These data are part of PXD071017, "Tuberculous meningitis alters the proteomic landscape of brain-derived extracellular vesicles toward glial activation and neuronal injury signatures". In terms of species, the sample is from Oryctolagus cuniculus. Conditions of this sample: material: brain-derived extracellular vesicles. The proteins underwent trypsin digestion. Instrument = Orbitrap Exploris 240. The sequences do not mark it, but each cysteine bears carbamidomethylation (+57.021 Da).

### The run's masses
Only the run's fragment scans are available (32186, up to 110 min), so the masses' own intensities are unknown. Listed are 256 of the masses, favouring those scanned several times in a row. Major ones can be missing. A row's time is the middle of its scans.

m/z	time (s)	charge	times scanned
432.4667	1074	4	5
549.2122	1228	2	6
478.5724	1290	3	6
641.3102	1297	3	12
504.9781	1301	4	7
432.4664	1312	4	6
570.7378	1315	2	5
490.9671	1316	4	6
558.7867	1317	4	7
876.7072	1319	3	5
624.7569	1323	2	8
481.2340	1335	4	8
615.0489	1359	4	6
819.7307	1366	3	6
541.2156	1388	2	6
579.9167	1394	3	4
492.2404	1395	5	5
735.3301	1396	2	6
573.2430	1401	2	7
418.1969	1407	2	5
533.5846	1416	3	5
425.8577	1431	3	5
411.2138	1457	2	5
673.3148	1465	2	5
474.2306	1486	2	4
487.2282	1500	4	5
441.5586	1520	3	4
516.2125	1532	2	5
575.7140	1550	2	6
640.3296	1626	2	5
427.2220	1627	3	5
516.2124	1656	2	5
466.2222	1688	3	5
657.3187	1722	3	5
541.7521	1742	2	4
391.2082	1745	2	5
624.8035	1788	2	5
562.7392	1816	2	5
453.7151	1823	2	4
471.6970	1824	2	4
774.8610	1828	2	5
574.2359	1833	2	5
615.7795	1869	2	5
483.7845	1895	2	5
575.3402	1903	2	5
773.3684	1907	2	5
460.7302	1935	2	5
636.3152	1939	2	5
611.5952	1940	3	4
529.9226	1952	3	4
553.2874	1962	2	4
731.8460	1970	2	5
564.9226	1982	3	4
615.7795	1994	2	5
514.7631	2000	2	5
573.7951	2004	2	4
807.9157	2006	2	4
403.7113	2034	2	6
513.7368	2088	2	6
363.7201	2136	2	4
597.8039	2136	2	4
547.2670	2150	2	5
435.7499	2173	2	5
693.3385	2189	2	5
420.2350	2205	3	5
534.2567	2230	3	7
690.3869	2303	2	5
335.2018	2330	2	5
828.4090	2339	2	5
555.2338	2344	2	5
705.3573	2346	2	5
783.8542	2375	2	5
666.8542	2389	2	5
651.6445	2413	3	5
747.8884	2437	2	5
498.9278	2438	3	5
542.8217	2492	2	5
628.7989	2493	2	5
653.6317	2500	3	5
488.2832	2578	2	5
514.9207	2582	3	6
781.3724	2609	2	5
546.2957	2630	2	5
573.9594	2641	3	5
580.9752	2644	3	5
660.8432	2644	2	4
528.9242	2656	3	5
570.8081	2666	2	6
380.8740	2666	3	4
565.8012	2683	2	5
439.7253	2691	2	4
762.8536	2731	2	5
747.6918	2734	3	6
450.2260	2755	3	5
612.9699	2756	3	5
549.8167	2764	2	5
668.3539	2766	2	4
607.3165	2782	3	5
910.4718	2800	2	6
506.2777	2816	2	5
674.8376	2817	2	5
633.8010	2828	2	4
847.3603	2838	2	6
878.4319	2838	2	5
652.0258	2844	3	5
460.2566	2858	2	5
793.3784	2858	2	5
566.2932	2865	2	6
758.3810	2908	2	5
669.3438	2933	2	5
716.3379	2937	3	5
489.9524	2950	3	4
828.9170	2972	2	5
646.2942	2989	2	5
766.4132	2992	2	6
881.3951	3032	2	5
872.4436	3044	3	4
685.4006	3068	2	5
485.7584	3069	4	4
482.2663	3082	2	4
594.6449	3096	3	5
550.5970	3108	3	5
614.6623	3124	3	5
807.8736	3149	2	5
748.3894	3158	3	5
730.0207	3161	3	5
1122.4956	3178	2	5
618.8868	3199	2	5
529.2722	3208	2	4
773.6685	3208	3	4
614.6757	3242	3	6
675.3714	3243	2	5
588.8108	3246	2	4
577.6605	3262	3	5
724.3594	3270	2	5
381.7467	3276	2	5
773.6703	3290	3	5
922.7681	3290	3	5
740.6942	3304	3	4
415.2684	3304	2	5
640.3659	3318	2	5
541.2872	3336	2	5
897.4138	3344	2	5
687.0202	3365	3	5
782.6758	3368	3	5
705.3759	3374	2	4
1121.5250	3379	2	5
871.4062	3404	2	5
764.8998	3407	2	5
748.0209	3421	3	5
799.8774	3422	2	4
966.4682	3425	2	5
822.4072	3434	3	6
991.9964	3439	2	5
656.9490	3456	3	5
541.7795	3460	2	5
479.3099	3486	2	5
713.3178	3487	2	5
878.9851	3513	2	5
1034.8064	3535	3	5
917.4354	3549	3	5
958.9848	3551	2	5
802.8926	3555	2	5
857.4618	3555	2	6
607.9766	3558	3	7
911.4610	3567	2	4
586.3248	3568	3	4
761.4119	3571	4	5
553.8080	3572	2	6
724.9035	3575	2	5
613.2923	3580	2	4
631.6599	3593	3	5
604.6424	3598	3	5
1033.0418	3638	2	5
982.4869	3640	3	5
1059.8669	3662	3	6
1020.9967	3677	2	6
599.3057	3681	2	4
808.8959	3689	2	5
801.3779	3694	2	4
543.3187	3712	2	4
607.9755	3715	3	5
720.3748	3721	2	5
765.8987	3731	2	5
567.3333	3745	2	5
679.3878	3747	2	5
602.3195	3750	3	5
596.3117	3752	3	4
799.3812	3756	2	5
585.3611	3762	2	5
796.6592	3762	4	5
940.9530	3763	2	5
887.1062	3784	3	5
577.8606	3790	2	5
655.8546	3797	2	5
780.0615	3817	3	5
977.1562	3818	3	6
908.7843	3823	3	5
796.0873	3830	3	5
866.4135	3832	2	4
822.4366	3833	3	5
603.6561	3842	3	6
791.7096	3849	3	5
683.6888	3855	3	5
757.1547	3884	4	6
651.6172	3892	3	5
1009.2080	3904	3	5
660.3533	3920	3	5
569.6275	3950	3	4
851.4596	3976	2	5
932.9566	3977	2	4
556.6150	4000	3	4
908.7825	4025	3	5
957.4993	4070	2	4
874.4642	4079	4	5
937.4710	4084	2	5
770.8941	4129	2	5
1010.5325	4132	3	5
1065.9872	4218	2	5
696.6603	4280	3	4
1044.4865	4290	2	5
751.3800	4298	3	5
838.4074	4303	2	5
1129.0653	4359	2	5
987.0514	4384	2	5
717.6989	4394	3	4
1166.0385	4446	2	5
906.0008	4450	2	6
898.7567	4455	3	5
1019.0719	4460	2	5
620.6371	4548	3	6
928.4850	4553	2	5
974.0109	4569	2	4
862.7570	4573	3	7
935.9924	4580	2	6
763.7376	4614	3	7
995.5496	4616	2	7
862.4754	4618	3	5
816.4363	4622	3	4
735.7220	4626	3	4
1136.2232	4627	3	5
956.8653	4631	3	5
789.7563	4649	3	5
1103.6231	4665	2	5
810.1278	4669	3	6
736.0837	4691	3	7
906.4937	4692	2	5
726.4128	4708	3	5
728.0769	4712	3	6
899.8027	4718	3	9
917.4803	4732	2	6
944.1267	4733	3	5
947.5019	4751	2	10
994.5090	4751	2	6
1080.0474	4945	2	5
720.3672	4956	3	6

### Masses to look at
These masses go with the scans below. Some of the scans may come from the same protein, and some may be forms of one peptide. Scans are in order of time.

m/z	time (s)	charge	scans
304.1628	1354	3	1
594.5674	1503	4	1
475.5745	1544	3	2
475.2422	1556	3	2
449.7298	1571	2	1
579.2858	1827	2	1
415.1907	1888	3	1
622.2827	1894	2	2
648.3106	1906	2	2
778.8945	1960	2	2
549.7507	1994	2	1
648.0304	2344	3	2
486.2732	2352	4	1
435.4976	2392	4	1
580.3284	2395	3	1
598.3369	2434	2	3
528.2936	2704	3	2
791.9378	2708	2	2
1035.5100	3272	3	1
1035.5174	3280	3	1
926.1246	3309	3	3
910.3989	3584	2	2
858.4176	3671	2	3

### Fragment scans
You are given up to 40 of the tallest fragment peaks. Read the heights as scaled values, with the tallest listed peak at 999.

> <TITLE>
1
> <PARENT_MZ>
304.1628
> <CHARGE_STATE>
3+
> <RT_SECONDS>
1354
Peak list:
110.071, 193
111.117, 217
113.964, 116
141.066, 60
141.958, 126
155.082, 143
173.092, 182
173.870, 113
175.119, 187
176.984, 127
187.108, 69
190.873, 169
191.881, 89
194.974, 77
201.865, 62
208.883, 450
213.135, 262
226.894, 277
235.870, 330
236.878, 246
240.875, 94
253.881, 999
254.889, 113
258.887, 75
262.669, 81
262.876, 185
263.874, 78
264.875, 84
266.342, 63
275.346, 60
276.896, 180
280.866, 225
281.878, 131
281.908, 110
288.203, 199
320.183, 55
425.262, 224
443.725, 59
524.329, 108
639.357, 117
Marked peaks:
175.12 → y1
288.20 → y2
425.26 → y3
213.14 → y3(2+)
524.33 → y4
262.67 → y4(2+)
639.36 → y5
320.18 → y5(2+)
173.09 → a2
110.07 → imm. H
Suggested sequence: AEADVHIR (99%)
From: Microtubule associated protein 1B (MAP1B, A0A5F9DI35)

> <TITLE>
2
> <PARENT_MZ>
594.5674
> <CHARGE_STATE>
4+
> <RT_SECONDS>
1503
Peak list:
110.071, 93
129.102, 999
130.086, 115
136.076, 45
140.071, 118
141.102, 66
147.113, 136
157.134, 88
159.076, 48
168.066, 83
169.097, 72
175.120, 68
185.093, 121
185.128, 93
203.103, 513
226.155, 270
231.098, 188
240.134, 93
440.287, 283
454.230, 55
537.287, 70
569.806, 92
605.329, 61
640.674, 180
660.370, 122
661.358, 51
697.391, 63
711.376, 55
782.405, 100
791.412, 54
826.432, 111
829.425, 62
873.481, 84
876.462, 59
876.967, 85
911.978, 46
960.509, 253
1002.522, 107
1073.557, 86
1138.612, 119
Marked peaks:
147.11 → y1
440.29 → y4
697.39 → y6
826.43 → y7
1138.61 → y10
569.81 → y10(2+)
605.33 → y11(2+)
791.41 → y14(2+)
876.46 → y16(2+)
911.98 → y17(2+)
960.51 → y18(2+)
640.67 → y18(3+)
231.10 → b2
129.10 → y1-H2O
130.09 → y1-NH3
782.41 → y14-H2O(2+)
203.10 → a2
141.10 → PA-CO internal
169.10 → PA internal
185.09 → PS internal
226.16 → PK internal
240.13 → PAA internal
454.23 → PAAVD internal
876.97 → y16(2+) iso1
Suggested sequence: TEPKPAAVDKEAPSKEEQPPVK (99%)
From: Microtubule associated protein 1B (MAP1B, A0A5F9DI35)
Probable second peptide in the scan: IAENVEEVKR (2+, m/z 593.82): y1 175.12, b2 185.13, y5 660.37, y7 873.48, y8 1002.52, y9 1073.56

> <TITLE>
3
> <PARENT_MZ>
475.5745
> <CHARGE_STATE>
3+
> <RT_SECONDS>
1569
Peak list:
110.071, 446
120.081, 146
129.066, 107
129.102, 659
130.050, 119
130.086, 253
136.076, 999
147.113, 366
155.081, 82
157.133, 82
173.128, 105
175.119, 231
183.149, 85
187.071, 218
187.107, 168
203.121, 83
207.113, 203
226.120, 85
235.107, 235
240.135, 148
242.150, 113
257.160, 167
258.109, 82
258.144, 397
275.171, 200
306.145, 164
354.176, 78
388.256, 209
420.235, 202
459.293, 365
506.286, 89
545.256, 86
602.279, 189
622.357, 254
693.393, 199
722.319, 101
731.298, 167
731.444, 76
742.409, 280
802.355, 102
Marked peaks:
147.11 → y1
275.17 → y2
388.26 → y3
459.29 → y4
622.36 → y5
693.39 → y6
258.14 → b2
545.26 → b5
602.28 → b6
802.36 → b8
129.10 → y1-H2O
130.09 → y1-NH3
257.16 → y2-H2O
240.14 → b2-H2O
129.07 → AG internal
187.07 → GE internal
207.11 → AY-CO internal
235.11 → AY internal
242.15 → LQ internal
258.11 → EAG internal
306.15 → AYA internal
136.08 → imm. Y
Suggested sequence: KESEAGEAYALQK as its M+1 isotope (99%)
From: Microtubule associated protein 1B (MAP1B, A0A5F9DI35)

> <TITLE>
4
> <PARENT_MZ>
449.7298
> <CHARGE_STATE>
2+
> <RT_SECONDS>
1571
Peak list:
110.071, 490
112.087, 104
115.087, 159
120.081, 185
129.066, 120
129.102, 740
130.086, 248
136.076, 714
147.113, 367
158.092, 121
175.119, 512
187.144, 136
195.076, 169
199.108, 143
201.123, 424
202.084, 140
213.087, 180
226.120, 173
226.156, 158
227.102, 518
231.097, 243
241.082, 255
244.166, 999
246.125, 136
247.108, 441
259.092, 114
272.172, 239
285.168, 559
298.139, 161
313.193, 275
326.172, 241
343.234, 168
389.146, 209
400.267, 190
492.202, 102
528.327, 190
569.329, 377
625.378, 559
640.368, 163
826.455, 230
Marked peaks:
147.11 → y1
244.17 → y2
343.23 → y3
569.33 → y5
285.17 → y5(2+)
640.37 → y6
259.09 → b2
129.10 → y1-H2O
130.09 → y1-NH3
226.16 → y2-H2O
241.08 → b2-H2O
231.10 → a2
298.14 → EAP internal
326.17 → PEV internal
Suggested sequence: EEAPEVPK (99%)
From: Microtubule associated protein 1B (MAP1B, A0A5F9DI35)

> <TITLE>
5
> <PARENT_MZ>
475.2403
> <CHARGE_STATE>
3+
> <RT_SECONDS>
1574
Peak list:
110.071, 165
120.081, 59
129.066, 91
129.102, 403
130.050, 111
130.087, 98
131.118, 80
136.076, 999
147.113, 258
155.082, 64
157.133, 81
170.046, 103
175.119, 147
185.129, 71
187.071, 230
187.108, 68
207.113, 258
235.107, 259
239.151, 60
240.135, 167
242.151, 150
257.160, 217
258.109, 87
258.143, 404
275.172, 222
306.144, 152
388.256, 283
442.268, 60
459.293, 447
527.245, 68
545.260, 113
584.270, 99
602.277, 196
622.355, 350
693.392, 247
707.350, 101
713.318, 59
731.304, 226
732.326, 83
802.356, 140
Marked peaks:
147.11 → y1
275.17 → y2
388.26 → y3
459.29 → y4
622.36 → y5
693.39 → y6
258.14 → b2
545.26 → b5
602.28 → b6
802.36 → b8
129.10 → y1-H2O
130.09 → y1-NH3
257.16 → y2-H2O
442.27 → y4-NH3
240.14 → b2-H2O
527.25 → b5-H2O
584.27 → b6-H2O
129.07 → AG internal
157.13 → AL-CO internal
185.13 → AL internal
187.07 → GE internal
207.11 → AY-CO internal
235.11 → AY internal
242.15 → LQ internal
258.11 → EAG internal
306.14 → AYA internal
136.08 → imm. Y
Suggested sequence: KESEAGEAYALQK (99%)
From: Microtubule associated protein 1B (MAP1B, A0A5F9DI35)

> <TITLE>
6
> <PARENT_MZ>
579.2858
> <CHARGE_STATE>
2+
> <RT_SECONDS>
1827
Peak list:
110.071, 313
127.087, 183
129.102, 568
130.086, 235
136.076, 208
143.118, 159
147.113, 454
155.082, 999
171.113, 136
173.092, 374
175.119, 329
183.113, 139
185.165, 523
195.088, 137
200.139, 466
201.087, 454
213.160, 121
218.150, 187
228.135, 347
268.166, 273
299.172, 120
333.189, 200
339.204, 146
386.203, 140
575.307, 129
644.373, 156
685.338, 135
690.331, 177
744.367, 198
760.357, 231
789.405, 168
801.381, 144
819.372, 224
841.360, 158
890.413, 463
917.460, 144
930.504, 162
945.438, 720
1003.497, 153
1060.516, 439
Marked peaks:
147.11 → y1
218.15 → y2
575.31 → y5
690.33 → y6
819.37 → y7
890.41 → y8
1003.50 → y9
1060.52 → y10
155.08 → b2
268.17 → b3
339.20 → b4
841.36 → b8
129.10 → y1-H2O
130.09 → y1-NH3
200.14 → y2-H2O
127.09 → a2
Suggested sequence: PGLAEDEEVAK (99%)
From: Microtubule associated protein 1B (MAP1B, A0A5F9DI35)

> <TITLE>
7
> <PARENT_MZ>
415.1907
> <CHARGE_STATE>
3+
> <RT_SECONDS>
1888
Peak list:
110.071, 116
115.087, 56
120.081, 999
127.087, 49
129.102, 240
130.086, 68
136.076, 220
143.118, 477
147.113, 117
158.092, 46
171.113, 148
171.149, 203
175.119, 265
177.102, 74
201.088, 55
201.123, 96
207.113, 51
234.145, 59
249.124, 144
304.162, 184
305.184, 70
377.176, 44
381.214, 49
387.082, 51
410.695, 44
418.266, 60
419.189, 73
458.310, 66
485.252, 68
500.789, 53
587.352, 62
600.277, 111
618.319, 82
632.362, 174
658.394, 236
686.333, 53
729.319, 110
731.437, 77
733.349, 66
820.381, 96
Marked peaks:
175.12 → y1
304.16 → y2
419.19 → y3
618.32 → y5
733.35 → y6
820.38 → y7
410.70 → y7(2+)
158.09 → y1-NH3
249.12 → a2
120.08 → imm. F
Suggested sequence: FEFSDAKDER (99%)
From: Microtubule associated protein 1B (MAP1B, A0A5F9DI35)
Probable second peptide in the scan: VVDVIGTK (2+, m/z 415.75): y1 147.11, y3 305.18, y4 418.27, y6 632.36, y7 731.44

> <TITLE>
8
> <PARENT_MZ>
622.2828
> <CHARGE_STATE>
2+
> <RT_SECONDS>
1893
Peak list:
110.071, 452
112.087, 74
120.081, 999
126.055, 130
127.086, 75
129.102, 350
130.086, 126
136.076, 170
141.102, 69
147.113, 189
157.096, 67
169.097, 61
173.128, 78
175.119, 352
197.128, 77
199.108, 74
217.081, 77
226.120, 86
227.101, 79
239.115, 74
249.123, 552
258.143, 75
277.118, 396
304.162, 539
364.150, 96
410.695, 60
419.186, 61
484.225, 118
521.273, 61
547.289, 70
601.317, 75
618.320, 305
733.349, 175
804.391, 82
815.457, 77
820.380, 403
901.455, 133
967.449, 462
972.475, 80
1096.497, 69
The same neutral mass as scan 7, at another charge and at about the same time. The peaks in common include scan 7's y1, y2, y3, y5, y6, y7 and y7(2+).
Marked peaks:
175.12 → y1
304.16 → y2
419.19 → y3
547.29 → y4
618.32 → y5
733.35 → y6
820.38 → y7
410.70 → y7(2+)
967.45 → y8
484.23 → y8(2+)
1096.50 → y9
277.12 → b2
249.12 → a2
364.15 → EFS internal
112.09 → imm. R-NH3
120.08 → imm. F
Suggested sequence: FEFSDAKDER (99%)
From: Microtubule associated protein 1B (MAP1B, A0A5F9DI35)

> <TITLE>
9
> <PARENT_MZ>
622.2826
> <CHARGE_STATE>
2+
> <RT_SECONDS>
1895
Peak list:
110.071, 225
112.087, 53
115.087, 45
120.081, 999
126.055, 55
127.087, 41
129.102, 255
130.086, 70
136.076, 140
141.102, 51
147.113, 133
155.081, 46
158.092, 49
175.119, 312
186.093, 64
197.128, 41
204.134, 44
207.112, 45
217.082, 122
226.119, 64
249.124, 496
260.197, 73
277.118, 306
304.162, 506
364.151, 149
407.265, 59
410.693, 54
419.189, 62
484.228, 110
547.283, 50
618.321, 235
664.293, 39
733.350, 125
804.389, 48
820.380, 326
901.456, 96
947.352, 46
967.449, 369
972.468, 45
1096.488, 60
The same neutral mass as scan 7, at another charge and at about the same time. Recurring here: that scan's y1, y2, y3, y5, y6, y7 and y7(2+).
Marked peaks:
175.12 → y1
304.16 → y2
419.19 → y3
547.28 → y4
618.32 → y5
733.35 → y6
820.38 → y7
410.69 → y7(2+)
967.45 → y8
484.23 → y8(2+)
1096.49 → y9
277.12 → b2
158.09 → y1-NH3
249.12 → a2
364.15 → EFS internal
112.09 → imm. R-NH3
120.08 → imm. F
Suggested sequence: FEFSDAKDER (99%)
From: Microtubule associated protein 1B (MAP1B, A0A5F9DI35)

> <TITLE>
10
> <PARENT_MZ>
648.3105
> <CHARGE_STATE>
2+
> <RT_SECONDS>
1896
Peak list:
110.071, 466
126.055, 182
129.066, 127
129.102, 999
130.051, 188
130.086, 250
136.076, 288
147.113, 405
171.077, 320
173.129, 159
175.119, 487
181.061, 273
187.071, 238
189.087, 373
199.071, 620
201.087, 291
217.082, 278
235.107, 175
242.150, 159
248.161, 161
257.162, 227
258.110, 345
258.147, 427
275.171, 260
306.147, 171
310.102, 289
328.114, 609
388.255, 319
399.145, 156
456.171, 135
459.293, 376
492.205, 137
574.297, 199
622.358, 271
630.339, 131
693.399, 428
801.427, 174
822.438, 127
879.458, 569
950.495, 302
Against scan 5, the neutral mass is about 128.09 Da lighter. Shared peaks include scan 5's y1, y2, y3, y4, y5 and y6.
Marked peaks:
147.11 → y1
275.17 → y2
388.26 → y3
459.29 → y4
622.36 → y5
693.40 → y6
822.44 → y7
879.46 → y8
950.50 → y9
217.08 → b2
129.10 → y1-H2O
130.09 → y1-NH3
257.16 → y2-H2O
258.15 → y2-NH3
199.07 → b2-H2O
328.11 → b3-H2O
456.17 → b5-H2O
189.09 → a2
129.07 → AG internal
187.07 → GE internal
201.09 → EA internal
235.11 → AY internal
242.15 → LQ internal
258.11 → EAG internal
306.15 → AYA internal
136.08 → imm. Y
Suggested sequence: ESEAGEAYALQK (99%)
From: Microtubule associated protein 1B (MAP1B, A0A5F9DI35)

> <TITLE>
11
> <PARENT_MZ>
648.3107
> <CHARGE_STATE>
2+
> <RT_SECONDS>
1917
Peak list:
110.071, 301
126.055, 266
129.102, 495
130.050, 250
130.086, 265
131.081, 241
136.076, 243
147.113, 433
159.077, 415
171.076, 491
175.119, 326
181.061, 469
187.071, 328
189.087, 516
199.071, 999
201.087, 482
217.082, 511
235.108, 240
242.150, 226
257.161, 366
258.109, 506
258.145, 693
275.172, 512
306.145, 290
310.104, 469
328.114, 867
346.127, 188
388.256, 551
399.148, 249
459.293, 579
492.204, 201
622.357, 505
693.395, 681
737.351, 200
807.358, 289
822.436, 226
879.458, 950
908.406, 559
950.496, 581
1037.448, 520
Same precursor as scan 10 and at about the same time. Recurring here: scan 10's y2, y3, y4, y5, y6, y7, y8 and y9.
Marked peaks:
147.11 → y1
275.17 → y2
388.26 → y3
459.29 → y4
622.36 → y5
693.40 → y6
822.44 → y7
879.46 → y8
950.50 → y9
217.08 → b2
346.13 → b3
129.10 → y1-H2O
130.09 → y1-NH3
257.16 → y2-H2O
258.15 → y2-NH3
199.07 → b2-H2O
328.11 → b3-H2O
399.15 → b4-H2O
189.09 → a2
159.08 → GE-CO internal
187.07 → GE internal
201.09 → EA internal
235.11 → AY internal
242.15 → LQ internal
258.11 → EAG internal
306.15 → AYA internal
136.08 → imm. Y
Suggested sequence: ESEAGEAYALQK (99%)
From: Microtubule associated protein 1B (MAP1B, A0A5F9DI35)

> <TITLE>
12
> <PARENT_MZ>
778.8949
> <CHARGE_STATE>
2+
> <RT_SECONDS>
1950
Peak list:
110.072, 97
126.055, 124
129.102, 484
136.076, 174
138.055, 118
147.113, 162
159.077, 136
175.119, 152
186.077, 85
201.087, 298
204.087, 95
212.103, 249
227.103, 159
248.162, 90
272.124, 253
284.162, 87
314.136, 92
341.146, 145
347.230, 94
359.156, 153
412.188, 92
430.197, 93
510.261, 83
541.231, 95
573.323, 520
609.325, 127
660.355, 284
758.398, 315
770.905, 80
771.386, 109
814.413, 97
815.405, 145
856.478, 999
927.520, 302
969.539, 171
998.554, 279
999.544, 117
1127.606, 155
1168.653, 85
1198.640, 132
Marked peaks:
147.11 → y1
248.16 → y2
347.23 → y3
573.32 → y5
660.36 → y6
856.48 → y8
927.52 → y9
998.55 → y10
1127.61 → y11
1198.64 → y12
159.08 → b2
359.16 → b4
430.20 → b5
129.10 → y1-H2O
212.10 → b3-H2O
341.15 → b4-H2O
412.19 → b5-H2O
541.23 → b6-H2O
201.09 → AE internal
227.10 → PE internal
272.12 → AEA internal
284.16 → PVS internal
314.14 → SPE internal
510.26 → PVSPE internal
609.33 → PVSPEV internal
Suggested sequence: ASAEAEAAPVSPEVTK (99%)
From: Microtubule associated protein 1B (MAP1B, A0A5F9DI35)

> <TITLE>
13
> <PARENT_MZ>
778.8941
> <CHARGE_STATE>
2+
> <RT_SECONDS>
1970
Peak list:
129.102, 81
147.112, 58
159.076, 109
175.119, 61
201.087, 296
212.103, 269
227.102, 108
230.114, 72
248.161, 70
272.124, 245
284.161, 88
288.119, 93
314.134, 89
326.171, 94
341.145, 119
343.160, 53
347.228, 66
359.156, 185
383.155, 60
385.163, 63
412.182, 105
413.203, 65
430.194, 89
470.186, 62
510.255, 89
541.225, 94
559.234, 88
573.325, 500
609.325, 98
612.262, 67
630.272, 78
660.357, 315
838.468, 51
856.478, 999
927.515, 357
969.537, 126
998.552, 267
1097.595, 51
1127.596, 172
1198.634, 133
The same precursor as scan 12 and at about the same time. The peaks in common include that scan's y3, y5, y6, y8, y9, y10, y11 and y12.
Marked peaks:
147.11 → y1
248.16 → y2
347.23 → y3
573.33 → y5
660.36 → y6
856.48 → y8
927.52 → y9
998.55 → y10
1127.60 → y11
1198.63 → y12
159.08 → b2
230.11 → b3
359.16 → b4
430.19 → b5
559.23 → b6
630.27 → b7
129.10 → y1-H2O
838.47 → y8-H2O
212.10 → b3-H2O
341.15 → b4-H2O
412.18 → b5-H2O
541.23 → b6-H2O
612.26 → b7-H2O
201.09 → AE internal
227.10 → PE internal
272.12 → AEA internal
284.16 → PVS internal
288.12 → SAE internal
314.13 → SPE internal
326.17 → PEV internal
343.16 → AEAA internal
413.20 → VSPE internal
510.26 → PVSPE internal
609.33 → PVSPEV internal
Suggested sequence: ASAEAEAAPVSPEVTK (99%)
From: Microtubule associated protein 1B (MAP1B, A0A5F9DI35)

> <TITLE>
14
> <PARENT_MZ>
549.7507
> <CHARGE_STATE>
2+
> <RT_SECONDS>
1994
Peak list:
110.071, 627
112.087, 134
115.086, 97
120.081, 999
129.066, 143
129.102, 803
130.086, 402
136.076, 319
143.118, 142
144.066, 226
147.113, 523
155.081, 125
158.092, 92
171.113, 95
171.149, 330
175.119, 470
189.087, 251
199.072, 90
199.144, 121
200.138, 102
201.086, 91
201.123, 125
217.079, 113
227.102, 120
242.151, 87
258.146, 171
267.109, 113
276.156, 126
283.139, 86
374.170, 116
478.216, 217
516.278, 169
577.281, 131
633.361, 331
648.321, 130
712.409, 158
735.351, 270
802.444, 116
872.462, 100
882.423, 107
Marked peaks:
147.11 → y1
276.16 → y2
478.22 → y4
577.28 → y5
648.32 → y6
735.35 → y7
882.42 → y8
217.08 → b2
129.10 → y1-H2O
130.09 → y1-NH3
258.15 → y2-H2O
199.07 → b2-H2O
189.09 → a2
120.08 → imm. F
Suggested sequence: DTFSAVSDEK (99%)
From: Microtubule associated protein 1B (MAP1B, A0A5F9DI35)

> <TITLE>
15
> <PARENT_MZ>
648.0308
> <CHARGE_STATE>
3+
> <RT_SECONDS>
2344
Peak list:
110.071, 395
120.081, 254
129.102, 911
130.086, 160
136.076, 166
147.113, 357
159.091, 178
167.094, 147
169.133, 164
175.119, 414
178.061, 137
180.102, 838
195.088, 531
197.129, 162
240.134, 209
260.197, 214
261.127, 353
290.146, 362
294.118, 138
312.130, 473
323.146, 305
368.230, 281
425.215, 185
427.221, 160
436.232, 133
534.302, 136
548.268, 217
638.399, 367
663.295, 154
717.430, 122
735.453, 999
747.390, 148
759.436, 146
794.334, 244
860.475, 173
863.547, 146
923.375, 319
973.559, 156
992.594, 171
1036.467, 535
Marked peaks:
175.12 → y1
638.40 → y6
735.45 → y7
368.23 → y7(2+)
863.55 → y8
992.59 → y9
759.44 → y14(2+)
312.13 → b3
425.22 → b4
294.12 → b3-H2O
427.22 → PTEV internal
110.07 → imm. H
Suggested sequence: SSHLPTEVVEKPPAVPVR (90%)
From: Microtubule associated protein 1B (MAP1B, A0A5F9DI35)
Probable second peptide in the scan: GHQLLSADVDIK (2+, m/z 648.35): y1 147.11, b2 195.09, y2 260.20, b3 323.15, b4 436.23, y7 747.39, y8 860.48, y9 973.56

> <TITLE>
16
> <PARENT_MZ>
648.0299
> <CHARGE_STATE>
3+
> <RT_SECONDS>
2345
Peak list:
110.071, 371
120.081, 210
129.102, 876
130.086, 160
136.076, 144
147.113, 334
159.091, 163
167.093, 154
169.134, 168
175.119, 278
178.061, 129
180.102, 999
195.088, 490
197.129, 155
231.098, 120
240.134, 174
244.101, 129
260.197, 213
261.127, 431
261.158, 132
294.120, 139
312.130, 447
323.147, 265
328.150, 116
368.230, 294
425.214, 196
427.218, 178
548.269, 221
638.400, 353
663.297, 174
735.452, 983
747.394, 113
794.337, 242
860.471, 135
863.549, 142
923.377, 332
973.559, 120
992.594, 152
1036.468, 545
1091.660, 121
The same precursor as scan 15 and at about the same time. The peaks in common include scan 15's b3, b4, y1, y6, y7, y7(2+), y8 and y9.
Marked peaks:
175.12 → y1
638.40 → y6
735.45 → y7
368.23 → y7(2+)
863.55 → y8
992.59 → y9
1091.66 → y10
312.13 → b3
425.21 → b4
294.12 → b3-H2O
328.15 → PTE internal
427.22 → PTEV internal
110.07 → imm. H
Suggested sequence: SSHLPTEVVEKPPAVPVR (90%)
From: Microtubule associated protein 1B (MAP1B, A0A5F9DI35)
Probable second peptide in the scan: LM(ox)IEMDGTENK (2+, m/z 648.79): y1 147.11, b2 261.13, y2 261.16, y5 548.27, y6 663.30, y7 794.34, y8 923.38, y9 1036.47

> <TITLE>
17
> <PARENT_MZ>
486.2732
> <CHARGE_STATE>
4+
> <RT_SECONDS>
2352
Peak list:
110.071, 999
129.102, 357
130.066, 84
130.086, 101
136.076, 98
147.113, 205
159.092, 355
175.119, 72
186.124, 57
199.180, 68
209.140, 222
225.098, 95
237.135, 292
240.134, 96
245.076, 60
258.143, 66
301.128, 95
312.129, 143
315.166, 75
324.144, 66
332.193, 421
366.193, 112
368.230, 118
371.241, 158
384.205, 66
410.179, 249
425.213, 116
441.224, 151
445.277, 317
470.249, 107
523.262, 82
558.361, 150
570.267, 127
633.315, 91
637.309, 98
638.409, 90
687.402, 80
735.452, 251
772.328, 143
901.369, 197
Same neutral mass as scan 16, in a different charge state and at about the same time. The peaks in common include scan 16's b3, b4, y1, y7 and y7(2+).
Marked peaks:
175.12 → y1
371.24 → y3
186.12 → y3(2+)
735.45 → y7
368.23 → y7(2+)
312.13 → b3
425.21 → b4
110.07 → imm. H
Suggested sequence: SSHLPTEVVEKPPAVPVR (90%)
From: Microtubule associated protein 1B (MAP1B, A0A5F9DI35)
Probable second peptide in the scan: HSQGINWYHWK (3+, m/z 485.90): y1 147.11, b2 225.10, b4 410.18, y3 470.25, b5 523.26, y4 633.32, b6 637.31

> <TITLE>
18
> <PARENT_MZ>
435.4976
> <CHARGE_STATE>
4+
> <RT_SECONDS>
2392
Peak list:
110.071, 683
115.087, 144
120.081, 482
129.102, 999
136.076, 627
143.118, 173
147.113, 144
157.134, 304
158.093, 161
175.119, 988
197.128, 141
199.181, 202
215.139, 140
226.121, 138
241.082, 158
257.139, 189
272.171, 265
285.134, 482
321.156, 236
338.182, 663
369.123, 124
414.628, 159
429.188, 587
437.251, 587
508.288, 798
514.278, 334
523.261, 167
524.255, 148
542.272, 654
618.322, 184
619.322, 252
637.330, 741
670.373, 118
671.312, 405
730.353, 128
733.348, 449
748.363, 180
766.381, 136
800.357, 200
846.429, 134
Marked peaks:
175.12 → y1
618.32 → y5
733.35 → y6
846.43 → y7
158.09 → y1-NH3
197.13 → b4-NH3(2+)
157.13 → a2
Suggested sequence: ALKPQLELIDEDAKR (90%)
From: Microtubule associated protein 1B (MAP1B, A0A5F9DI35)

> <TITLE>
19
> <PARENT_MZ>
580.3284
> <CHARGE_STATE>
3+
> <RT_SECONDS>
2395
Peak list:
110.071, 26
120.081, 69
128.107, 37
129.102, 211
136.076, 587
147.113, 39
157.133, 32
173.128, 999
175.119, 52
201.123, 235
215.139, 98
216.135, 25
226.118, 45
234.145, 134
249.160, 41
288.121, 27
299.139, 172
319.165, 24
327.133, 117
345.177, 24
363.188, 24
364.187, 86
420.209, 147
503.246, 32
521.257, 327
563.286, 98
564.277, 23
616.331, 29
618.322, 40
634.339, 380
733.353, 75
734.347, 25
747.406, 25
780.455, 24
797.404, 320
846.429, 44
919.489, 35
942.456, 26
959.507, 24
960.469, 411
Same neutral mass as scan 18, at another charge and at about the same time. The peaks in common include that scan's y1, y5, y6 and y7.
Marked peaks:
175.12 → y1
618.32 → y5
733.35 → y6
846.43 → y7
959.51 → y8
780.46 → b7
157.13 → a2
Suggested sequence: ALKPQLELIDEDAKR (90%)
From: Microtubule associated protein 1B (MAP1B, A0A5F9DI35)
Probable second peptide in the scan: SIYYITGESK (2+, m/z 580.79): y1 147.11, b2 201.12, y2 234.15, y3 363.19, b3 364.19, y4 420.21, y5 521.26, y6 634.34, y7 797.40, y8 960.47

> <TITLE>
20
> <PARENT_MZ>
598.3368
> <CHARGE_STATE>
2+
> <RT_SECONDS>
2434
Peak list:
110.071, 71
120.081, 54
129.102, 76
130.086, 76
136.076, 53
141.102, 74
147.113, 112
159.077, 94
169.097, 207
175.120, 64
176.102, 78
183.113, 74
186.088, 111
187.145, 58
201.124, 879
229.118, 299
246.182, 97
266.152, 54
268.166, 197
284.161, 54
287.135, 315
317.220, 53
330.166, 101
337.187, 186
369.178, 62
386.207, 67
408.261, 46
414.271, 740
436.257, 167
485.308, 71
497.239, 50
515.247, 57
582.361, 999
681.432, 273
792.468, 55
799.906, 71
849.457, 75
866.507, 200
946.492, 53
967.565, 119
Marked peaks:
147.11 → y1
246.18 → y2
317.22 → y3
414.27 → y4
485.31 → y5
582.36 → y6
681.43 → y7
866.51 → y9
967.57 → y10
229.12 → b2
330.17 → b3
515.25 → b5
129.10 → y1-H2O
130.09 → y1-NH3
792.47 → y8-NH3
369.18 → b4-H2O
497.24 → b5-H2O
201.12 → a2
141.10 → PA-CO internal
159.08 → TG internal
169.10 → PA internal
186.09 → GQ internal
266.15 → PAP internal
268.17 → VPA internal
287.14 → TGQ internal
337.19 → PAPA internal
386.21 → TGQV internal
436.26 → PAPAV internal
Suggested sequence: DLTGQVPAPAVK (99%)
From: Microtubule associated protein 1B (MAP1B, A0A5F9DI35)

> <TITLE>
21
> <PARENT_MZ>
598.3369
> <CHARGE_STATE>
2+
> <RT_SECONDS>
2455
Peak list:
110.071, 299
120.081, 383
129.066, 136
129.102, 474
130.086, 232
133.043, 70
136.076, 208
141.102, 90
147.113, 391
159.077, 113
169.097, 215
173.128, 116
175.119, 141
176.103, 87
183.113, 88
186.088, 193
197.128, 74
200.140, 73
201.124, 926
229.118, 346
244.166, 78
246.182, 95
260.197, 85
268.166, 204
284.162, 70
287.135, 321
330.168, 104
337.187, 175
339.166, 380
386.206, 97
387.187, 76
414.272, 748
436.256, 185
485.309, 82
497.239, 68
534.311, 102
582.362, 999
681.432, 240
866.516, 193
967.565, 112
The same precursor as scan 20 and at about the same time. Recurring here: that scan's y1, y2, y4, y5, y6, y7, y9 and y10.
Marked peaks:
147.11 → y1
246.18 → y2
414.27 → y4
485.31 → y5
582.36 → y6
681.43 → y7
866.52 → y9
967.57 → y10
229.12 → b2
330.17 → b3
387.19 → b4
129.10 → y1-H2O
130.09 → y1-NH3
497.24 → b5-H2O
201.12 → a2
141.10 → PA-CO internal
159.08 → TG internal
169.10 → PA internal
186.09 → GQ internal
197.13 → VP internal
268.17 → VPA internal
287.14 → TGQ internal
337.19 → PAPA internal
386.21 → TGQV internal
436.26 → PAPAV internal
Suggested sequence: DLTGQVPAPAVK (99%)
From: Microtubule associated protein 1B (MAP1B, A0A5F9DI35)

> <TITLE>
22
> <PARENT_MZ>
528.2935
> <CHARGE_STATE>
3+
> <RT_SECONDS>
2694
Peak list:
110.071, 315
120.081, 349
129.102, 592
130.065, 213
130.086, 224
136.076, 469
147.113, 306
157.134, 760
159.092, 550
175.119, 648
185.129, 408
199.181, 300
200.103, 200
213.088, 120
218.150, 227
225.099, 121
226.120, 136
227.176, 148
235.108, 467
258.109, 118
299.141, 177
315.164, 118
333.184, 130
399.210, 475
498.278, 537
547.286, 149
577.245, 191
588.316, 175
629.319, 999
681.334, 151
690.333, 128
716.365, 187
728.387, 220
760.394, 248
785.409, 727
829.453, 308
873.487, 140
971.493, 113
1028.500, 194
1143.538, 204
Marked peaks:
147.11 → y1
218.15 → y2
577.25 → y5
690.33 → y6
185.13 → b2
129.10 → y1-H2O
130.09 → y1-NH3
315.16 → y3-H2O
785.41 → y7-H2O
157.13 → a2
Suggested sequence: ALKPQLELIDEDAK (90%)
From: Microtubule associated protein 1B (MAP1B, A0A5F9DI35)

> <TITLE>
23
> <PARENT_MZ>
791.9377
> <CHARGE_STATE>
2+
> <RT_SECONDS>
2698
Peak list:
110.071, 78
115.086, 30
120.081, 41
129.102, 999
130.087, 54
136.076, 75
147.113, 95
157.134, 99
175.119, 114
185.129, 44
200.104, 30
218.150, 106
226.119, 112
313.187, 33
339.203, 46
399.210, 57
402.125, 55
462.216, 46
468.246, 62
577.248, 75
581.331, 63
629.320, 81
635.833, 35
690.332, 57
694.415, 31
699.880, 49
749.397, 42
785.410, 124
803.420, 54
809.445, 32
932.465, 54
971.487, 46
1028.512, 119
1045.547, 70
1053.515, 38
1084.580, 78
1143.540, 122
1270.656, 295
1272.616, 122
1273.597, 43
The same neutral mass as scan 22, at another charge and at about the same time. The peaks in common include that scan's b2, y1, y2, y5 and y6.
Marked peaks:
147.11 → y1
218.15 → y2
462.22 → y4
577.25 → y5
690.33 → y6
803.42 → y7
932.47 → y8
1045.55 → y9
1270.66 → y11
635.83 → y11(2+)
699.88 → y12(2+)
185.13 → b2
129.10 → y1-H2O
130.09 → y1-NH3
785.41 → y7-H2O
1028.51 → y9-NH3
157.13 → a2
339.20 → PQL internal
468.25 → PQLE internal
581.33 → PQLEL internal
694.42 → PQLELI internal
Suggested sequence: ALKPQLELIDEDAK (99%)
From: Microtubule associated protein 1B (MAP1B, A0A5F9DI35)

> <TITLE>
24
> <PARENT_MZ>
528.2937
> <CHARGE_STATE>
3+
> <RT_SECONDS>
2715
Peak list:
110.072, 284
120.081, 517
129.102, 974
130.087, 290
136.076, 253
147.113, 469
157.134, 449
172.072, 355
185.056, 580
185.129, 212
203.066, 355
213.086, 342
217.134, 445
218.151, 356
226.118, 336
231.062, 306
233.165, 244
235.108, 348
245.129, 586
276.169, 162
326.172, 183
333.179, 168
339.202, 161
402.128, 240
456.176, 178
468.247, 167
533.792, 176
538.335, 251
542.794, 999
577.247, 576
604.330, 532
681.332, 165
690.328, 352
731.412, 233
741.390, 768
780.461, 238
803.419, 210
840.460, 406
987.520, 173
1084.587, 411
Same precursor as scan 22 and at about the same time. The peaks in common include that scan's b2, y1, y2, y5 and y6.
Marked peaks:
147.11 → y1
218.15 → y2
333.18 → y3
577.25 → y5
690.33 → y6
803.42 → y7
185.13 → b2
538.34 → b5
780.46 → b7
129.10 → y1-H2O
130.09 → y1-NH3
157.13 → a2
339.20 → PQL internal
468.25 → PQLE internal
Suggested sequence: ALKPQLELIDEDAK (99%)
From: Microtubule associated protein 1B (MAP1B, A0A5F9DI35)
Probable second peptide in the scan: DDNGVPFVHTIQDK (3+, m/z 528.93): b2 231.06, b4 402.13, y5 604.33, y6 741.39, y7 840.46, y8 987.52, y9 1084.59

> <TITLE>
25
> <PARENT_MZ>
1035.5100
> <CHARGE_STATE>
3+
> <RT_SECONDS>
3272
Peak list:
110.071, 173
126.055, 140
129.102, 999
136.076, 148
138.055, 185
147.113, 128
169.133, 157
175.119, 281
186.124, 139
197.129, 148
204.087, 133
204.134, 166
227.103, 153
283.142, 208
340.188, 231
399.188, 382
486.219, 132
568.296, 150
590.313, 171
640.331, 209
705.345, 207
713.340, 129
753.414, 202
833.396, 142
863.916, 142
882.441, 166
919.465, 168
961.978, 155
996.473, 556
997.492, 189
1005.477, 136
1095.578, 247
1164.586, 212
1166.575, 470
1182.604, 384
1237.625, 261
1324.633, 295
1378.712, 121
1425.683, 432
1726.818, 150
Marked peaks:
147.11 → y1
204.13 → y2
590.31 → y5
705.35 → y6
833.40 → y7
996.47 → y8
1166.58 → y10
1237.63 → y11
1324.63 → y12
1425.68 → y13
713.34 → y13(2+)
1726.82 → y16
863.92 → y16(2+)
961.98 → y18(2+)
1005.48 → y19(2+)
640.33 → b6
753.41 → b7
1095.58 → b10
1182.60 → b11
1378.71 → b13
129.10 → y1-H2O
186.12 → y2-H2O
283.14 → b3-H2O
1164.59 → b11-H2O
882.44 → b17-NH3(2+)
169.13 → PV-CO internal
197.13 → PV internal
227.10 → PE internal
340.19 → PEL internal
399.19 → PVSD internal
568.30 → PELLD internal
136.08 → imm. Y
Suggested sequence: DGKPELLDQVSPVSDVTSAGLYQDKEEGK (99%)
From: Microtubule associated protein 1B (MAP1B, A0A5F9DI35)

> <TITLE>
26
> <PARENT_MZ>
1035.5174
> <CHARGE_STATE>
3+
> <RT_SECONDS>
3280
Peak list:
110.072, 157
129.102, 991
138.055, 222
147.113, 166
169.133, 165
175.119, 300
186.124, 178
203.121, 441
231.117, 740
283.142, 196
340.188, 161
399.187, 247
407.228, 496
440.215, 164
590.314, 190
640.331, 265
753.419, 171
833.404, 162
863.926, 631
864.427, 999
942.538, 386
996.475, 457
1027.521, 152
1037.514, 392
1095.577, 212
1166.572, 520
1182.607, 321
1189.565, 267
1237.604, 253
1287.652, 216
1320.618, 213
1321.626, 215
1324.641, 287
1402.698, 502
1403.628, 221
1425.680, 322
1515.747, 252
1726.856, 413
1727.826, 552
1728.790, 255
The same precursor as scan 25 and at about the same time. Shared peaks include scan 25's y5, y7, y8, y10, y11, y12, y13 and y16(2+).
Marked peaks:
147.11 → y1
590.31 → y5
833.40 → y7
996.48 → y8
1166.57 → y10
1237.60 → y11
1324.64 → y12
1425.68 → y13
863.93 → y16(2+)
1402.70 → y26(2+)
640.33 → b6
753.42 → b7
1095.58 → b10
1182.61 → b11
129.10 → y1-H2O
186.12 → y2-H2O
283.14 → b3-H2O
340.19 → PEL internal
399.19 → PVSD internal
864.43 → y16(2+) iso1
Suggested sequence: DGKPELLDQVSPVSDVTSAGLYQDKEEGK (99%)
From: Microtubule associated protein 1B (MAP1B, A0A5F9DI35)

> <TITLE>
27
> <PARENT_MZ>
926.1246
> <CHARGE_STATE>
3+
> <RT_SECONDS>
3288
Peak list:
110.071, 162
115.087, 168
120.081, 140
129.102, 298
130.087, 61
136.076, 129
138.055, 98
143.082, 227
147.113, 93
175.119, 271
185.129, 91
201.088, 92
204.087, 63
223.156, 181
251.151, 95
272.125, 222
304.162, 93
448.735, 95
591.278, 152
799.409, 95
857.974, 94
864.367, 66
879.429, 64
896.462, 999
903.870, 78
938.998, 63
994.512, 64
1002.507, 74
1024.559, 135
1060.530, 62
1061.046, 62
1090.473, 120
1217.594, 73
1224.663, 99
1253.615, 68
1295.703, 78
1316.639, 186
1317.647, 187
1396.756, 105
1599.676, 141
Marked peaks:
175.12 → y1
799.41 → y8
896.46 → y9
448.74 → y9(2+)
1024.56 → y10
1224.66 → y12
1295.70 → y13
1396.76 → y14
939.00 → y18(2+)
1060.53 → y20(2+)
1217.59 → y24(2+)
1317.65 → y26(2+)
143.08 → b2
272.13 → b3
879.43 → y9-NH3
994.51 → y19-NH3(2+)
115.09 → a2
201.09 → AE internal
120.08 → imm. F
136.08 → imm. Y
Suggested sequence: AAEAGGAEDQYGFLTASLKPPGAQSPSR (90%)
From: Microtubule associated protein 1B (MAP1B, A0A5F9DI35)

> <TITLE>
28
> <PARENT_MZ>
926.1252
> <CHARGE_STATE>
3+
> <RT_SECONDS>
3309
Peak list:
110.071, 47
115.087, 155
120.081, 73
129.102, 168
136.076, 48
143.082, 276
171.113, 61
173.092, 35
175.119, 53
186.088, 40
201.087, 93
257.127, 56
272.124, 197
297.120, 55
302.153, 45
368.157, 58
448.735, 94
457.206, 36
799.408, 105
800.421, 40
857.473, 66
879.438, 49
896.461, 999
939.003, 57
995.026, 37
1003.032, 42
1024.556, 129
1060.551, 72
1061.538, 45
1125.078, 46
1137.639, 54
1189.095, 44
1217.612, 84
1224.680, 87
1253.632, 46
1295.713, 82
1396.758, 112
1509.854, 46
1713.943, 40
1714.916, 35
Same precursor as scan 27 and at about the same time. Recurring here: scan 27's y9(2+), y10, y12, y13, y14, y18(2+), y20(2+) and y24(2+).
Marked peaks:
175.12 → y1
799.41 → y8
896.46 → y9
448.74 → y9(2+)
1024.56 → y10
1137.64 → y11
1224.68 → y12
1295.71 → y13
1396.76 → y14
1509.85 → y15
1713.94 → y17
857.47 → y17(2+)
939.00 → y18(2+)
1003.03 → y19(2+)
1060.55 → y20(2+)
1125.08 → y21(2+)
1189.10 → y23(2+)
1217.61 → y24(2+)
143.08 → b2
272.12 → b3
457.21 → b6
879.44 → y9-NH3
115.09 → a2
173.09 → TA internal
186.09 → AGG internal
201.09 → AE internal
257.13 → GAQ internal
120.08 → imm. F
136.08 → imm. Y
Suggested sequence: AAEAGGAEDQYGFLTASLKPPGAQSPSR (99%)
From: Microtubule associated protein 1B (MAP1B, A0A5F9DI35)

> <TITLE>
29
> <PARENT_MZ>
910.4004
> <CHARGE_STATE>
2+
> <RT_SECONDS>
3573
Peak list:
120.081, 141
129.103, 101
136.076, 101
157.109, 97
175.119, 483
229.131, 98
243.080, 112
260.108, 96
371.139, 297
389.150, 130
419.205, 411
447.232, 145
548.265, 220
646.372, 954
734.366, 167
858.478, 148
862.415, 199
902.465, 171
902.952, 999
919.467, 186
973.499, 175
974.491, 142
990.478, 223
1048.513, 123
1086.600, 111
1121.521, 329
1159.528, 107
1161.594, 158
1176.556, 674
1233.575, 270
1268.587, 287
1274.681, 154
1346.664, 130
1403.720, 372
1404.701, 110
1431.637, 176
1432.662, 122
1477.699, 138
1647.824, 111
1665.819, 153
Marked peaks:
175.12 → y1
447.23 → y4
734.37 → y6
862.42 → y7
990.48 → y8
1121.52 → y9
1268.59 → y10
1431.64 → y11
389.15 → b3
157.11 → y1-H2O
243.08 → b2-H2O
371.14 → b3-H2O
120.08 → imm. F
136.08 → imm. Y
Suggested sequence: EMQYFMQQWTGTNR (99%)
From: Microtubule associated protein 1B (MAP1B, A0A5F9DI35)

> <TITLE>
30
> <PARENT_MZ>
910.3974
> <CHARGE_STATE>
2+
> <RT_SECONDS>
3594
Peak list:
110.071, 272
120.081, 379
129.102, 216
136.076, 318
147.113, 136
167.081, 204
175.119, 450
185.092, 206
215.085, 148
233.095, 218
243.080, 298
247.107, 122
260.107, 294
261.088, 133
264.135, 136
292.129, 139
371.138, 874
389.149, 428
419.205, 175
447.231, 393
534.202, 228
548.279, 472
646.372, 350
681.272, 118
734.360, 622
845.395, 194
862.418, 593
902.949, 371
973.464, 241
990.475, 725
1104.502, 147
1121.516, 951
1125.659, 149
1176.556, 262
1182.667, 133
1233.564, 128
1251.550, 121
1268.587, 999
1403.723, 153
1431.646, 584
The same precursor as scan 29 and at about the same time. Recurring here: scan 29's y1, y4, y6, y7, y8, y9, y10 and y11.
Marked peaks:
175.12 → y1
447.23 → y4
548.28 → y5
734.36 → y6
862.42 → y7
990.48 → y8
1121.52 → y9
1268.59 → y10
1431.65 → y11
261.09 → b2
389.15 → b3
845.40 → y7-NH3
1251.55 → y10-NH3
243.08 → b2-H2O
371.14 → b3-H2O
534.20 → b4-H2O
681.27 → b5-H2O
233.10 → a2
260.11 → MQ internal
264.14 → QY-CO internal
292.13 → QY internal
120.08 → imm. F
136.08 → imm. Y
Suggested sequence: EMQYFMQQWTGTNR (99%)
From: Microtubule associated protein 1B (MAP1B, A0A5F9DI35)

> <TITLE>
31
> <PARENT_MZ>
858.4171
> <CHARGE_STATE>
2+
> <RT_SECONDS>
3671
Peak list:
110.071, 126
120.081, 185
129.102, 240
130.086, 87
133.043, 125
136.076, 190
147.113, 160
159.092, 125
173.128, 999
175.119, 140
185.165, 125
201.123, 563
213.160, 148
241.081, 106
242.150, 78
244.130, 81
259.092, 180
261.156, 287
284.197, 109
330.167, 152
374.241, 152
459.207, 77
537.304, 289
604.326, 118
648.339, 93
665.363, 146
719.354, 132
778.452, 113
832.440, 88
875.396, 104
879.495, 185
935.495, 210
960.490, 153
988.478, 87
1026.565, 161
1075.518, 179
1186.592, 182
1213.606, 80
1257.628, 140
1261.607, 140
Marked peaks:
147.11 → y1
261.16 → y2
374.24 → y3
537.30 → y4
665.36 → y5
778.45 → y6
879.50 → y7
1026.57 → y8
1186.59 → y9
1257.63 → y10
201.12 → b2
330.17 → b3
459.21 → b4
129.10 → y1-H2O
130.09 → y1-NH3
244.13 → y2-NH3
648.34 → y5-NH3
173.13 → a2
241.08 → EE-H2O internal
242.15 → LQ internal
259.09 → EE internal
120.08 → imm. F
133.04 → imm. C(cam)
136.08 → imm. Y
Suggested sequence: SLEEACFTLQYLNK (99%)
From: Microtubule associated protein 1B (MAP1B, A0A5F9DI35)
Probable second peptide in the scan: YTEHSTVGLAQQWDQLDQLGMR (3+, m/z 859.41): y1 175.12, y5 604.33, y6 719.35, y7 832.44, b8 875.40, y8 960.49, b9 988.48, y9 1075.52, y10 1261.61

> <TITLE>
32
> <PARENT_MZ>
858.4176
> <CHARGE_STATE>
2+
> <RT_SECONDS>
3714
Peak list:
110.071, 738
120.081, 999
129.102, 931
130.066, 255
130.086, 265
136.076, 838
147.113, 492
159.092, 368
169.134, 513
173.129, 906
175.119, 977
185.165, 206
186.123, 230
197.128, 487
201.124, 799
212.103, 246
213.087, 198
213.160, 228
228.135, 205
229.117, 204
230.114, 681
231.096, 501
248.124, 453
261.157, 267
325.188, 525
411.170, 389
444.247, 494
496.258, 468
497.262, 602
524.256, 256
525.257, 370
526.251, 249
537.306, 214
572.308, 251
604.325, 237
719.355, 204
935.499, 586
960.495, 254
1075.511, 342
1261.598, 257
The same precursor as scan 31. Recurring here: scan 31's b2, y1, y2 and y4.
Marked peaks:
147.11 → y1
261.16 → y2
537.31 → y4
201.12 → b2
129.10 → y1-H2O
130.09 → y1-NH3
173.13 → a2
120.08 → imm. F
136.08 → imm. Y
Suggested sequence: SLEEACFTLQYLNK (90%)
From: Microtubule associated protein 1B (MAP1B, A0A5F9DI35)
Probable second peptide in the scan: YTEHSTVGLAQQWDQLDQLGMR (3+, m/z 859.41): y1 175.12, y5 604.33, y6 719.36, y8 960.50, y10 1261.60

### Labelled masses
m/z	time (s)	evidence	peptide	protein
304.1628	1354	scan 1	AEADVHIR	MAP1B
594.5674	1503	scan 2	TEPKPAAVDKEAPSKEEQPPVK	MAP1B
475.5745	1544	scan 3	KESEAGEAYALQK as its M+1 isotope	MAP1B
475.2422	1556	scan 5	KESEAGEAYALQK	MAP1B
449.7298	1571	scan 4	EEAPEVPK	MAP1B
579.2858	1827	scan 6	PGLAEDEEVAK	MAP1B
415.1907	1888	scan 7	FEFSDAKDER	MAP1B
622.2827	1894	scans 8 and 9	FEFSDAKDER	MAP1B
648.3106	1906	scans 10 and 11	ESEAGEAYALQK	MAP1B
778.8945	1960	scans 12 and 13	ASAEAEAAPVSPEVTK	MAP1B
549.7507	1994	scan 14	DTFSAVSDEK	MAP1B
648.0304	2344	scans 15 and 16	SSHLPTEVVEKPPAVPVR	MAP1B
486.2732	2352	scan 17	SSHLPTEVVEKPPAVPVR	MAP1B
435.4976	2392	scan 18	ALKPQLELIDEDAKR	MAP1B
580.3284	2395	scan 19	ALKPQLELIDEDAKR	MAP1B
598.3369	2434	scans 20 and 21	DLTGQVPAPAVK	MAP1B
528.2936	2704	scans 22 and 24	ALKPQLELIDEDAK	MAP1B
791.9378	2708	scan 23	ALKPQLELIDEDAK	MAP1B
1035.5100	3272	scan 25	DGKPELLDQVSPVSDVTSAGLYQDKEEGK	MAP1B
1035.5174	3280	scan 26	DGKPELLDQVSPVSDVTSAGLYQDKEEGK	MAP1B
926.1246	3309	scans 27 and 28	AAEAGGAEDQYGFLTASLKPPGAQSPSR	MAP1B
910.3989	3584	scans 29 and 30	EMQYFMQQWTGTNR	MAP1B
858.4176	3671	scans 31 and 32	SLEEACFTLQYLNK	MAP1B

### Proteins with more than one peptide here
- Scans 1, 2, 3, 4, 5, 6, 7, 8, 9, 10, 11, 12, 13, 14, 15, 16, 17, 18, 19, 20, 21, 22, 23, 24, 25, 26, 27, 28, 29, 30, 31 and 32: 17 peptides of Microtubule associated protein 1B (MAP1B, A0A5F9DI35). These scans cover residues 259-272, 315-328, 402-413, 445-452, 484-505, 737-764, 853-871, 939-966, 1130-1139, 1177-1192, 1234-1261 and 1322-1350 of its 2355 residues.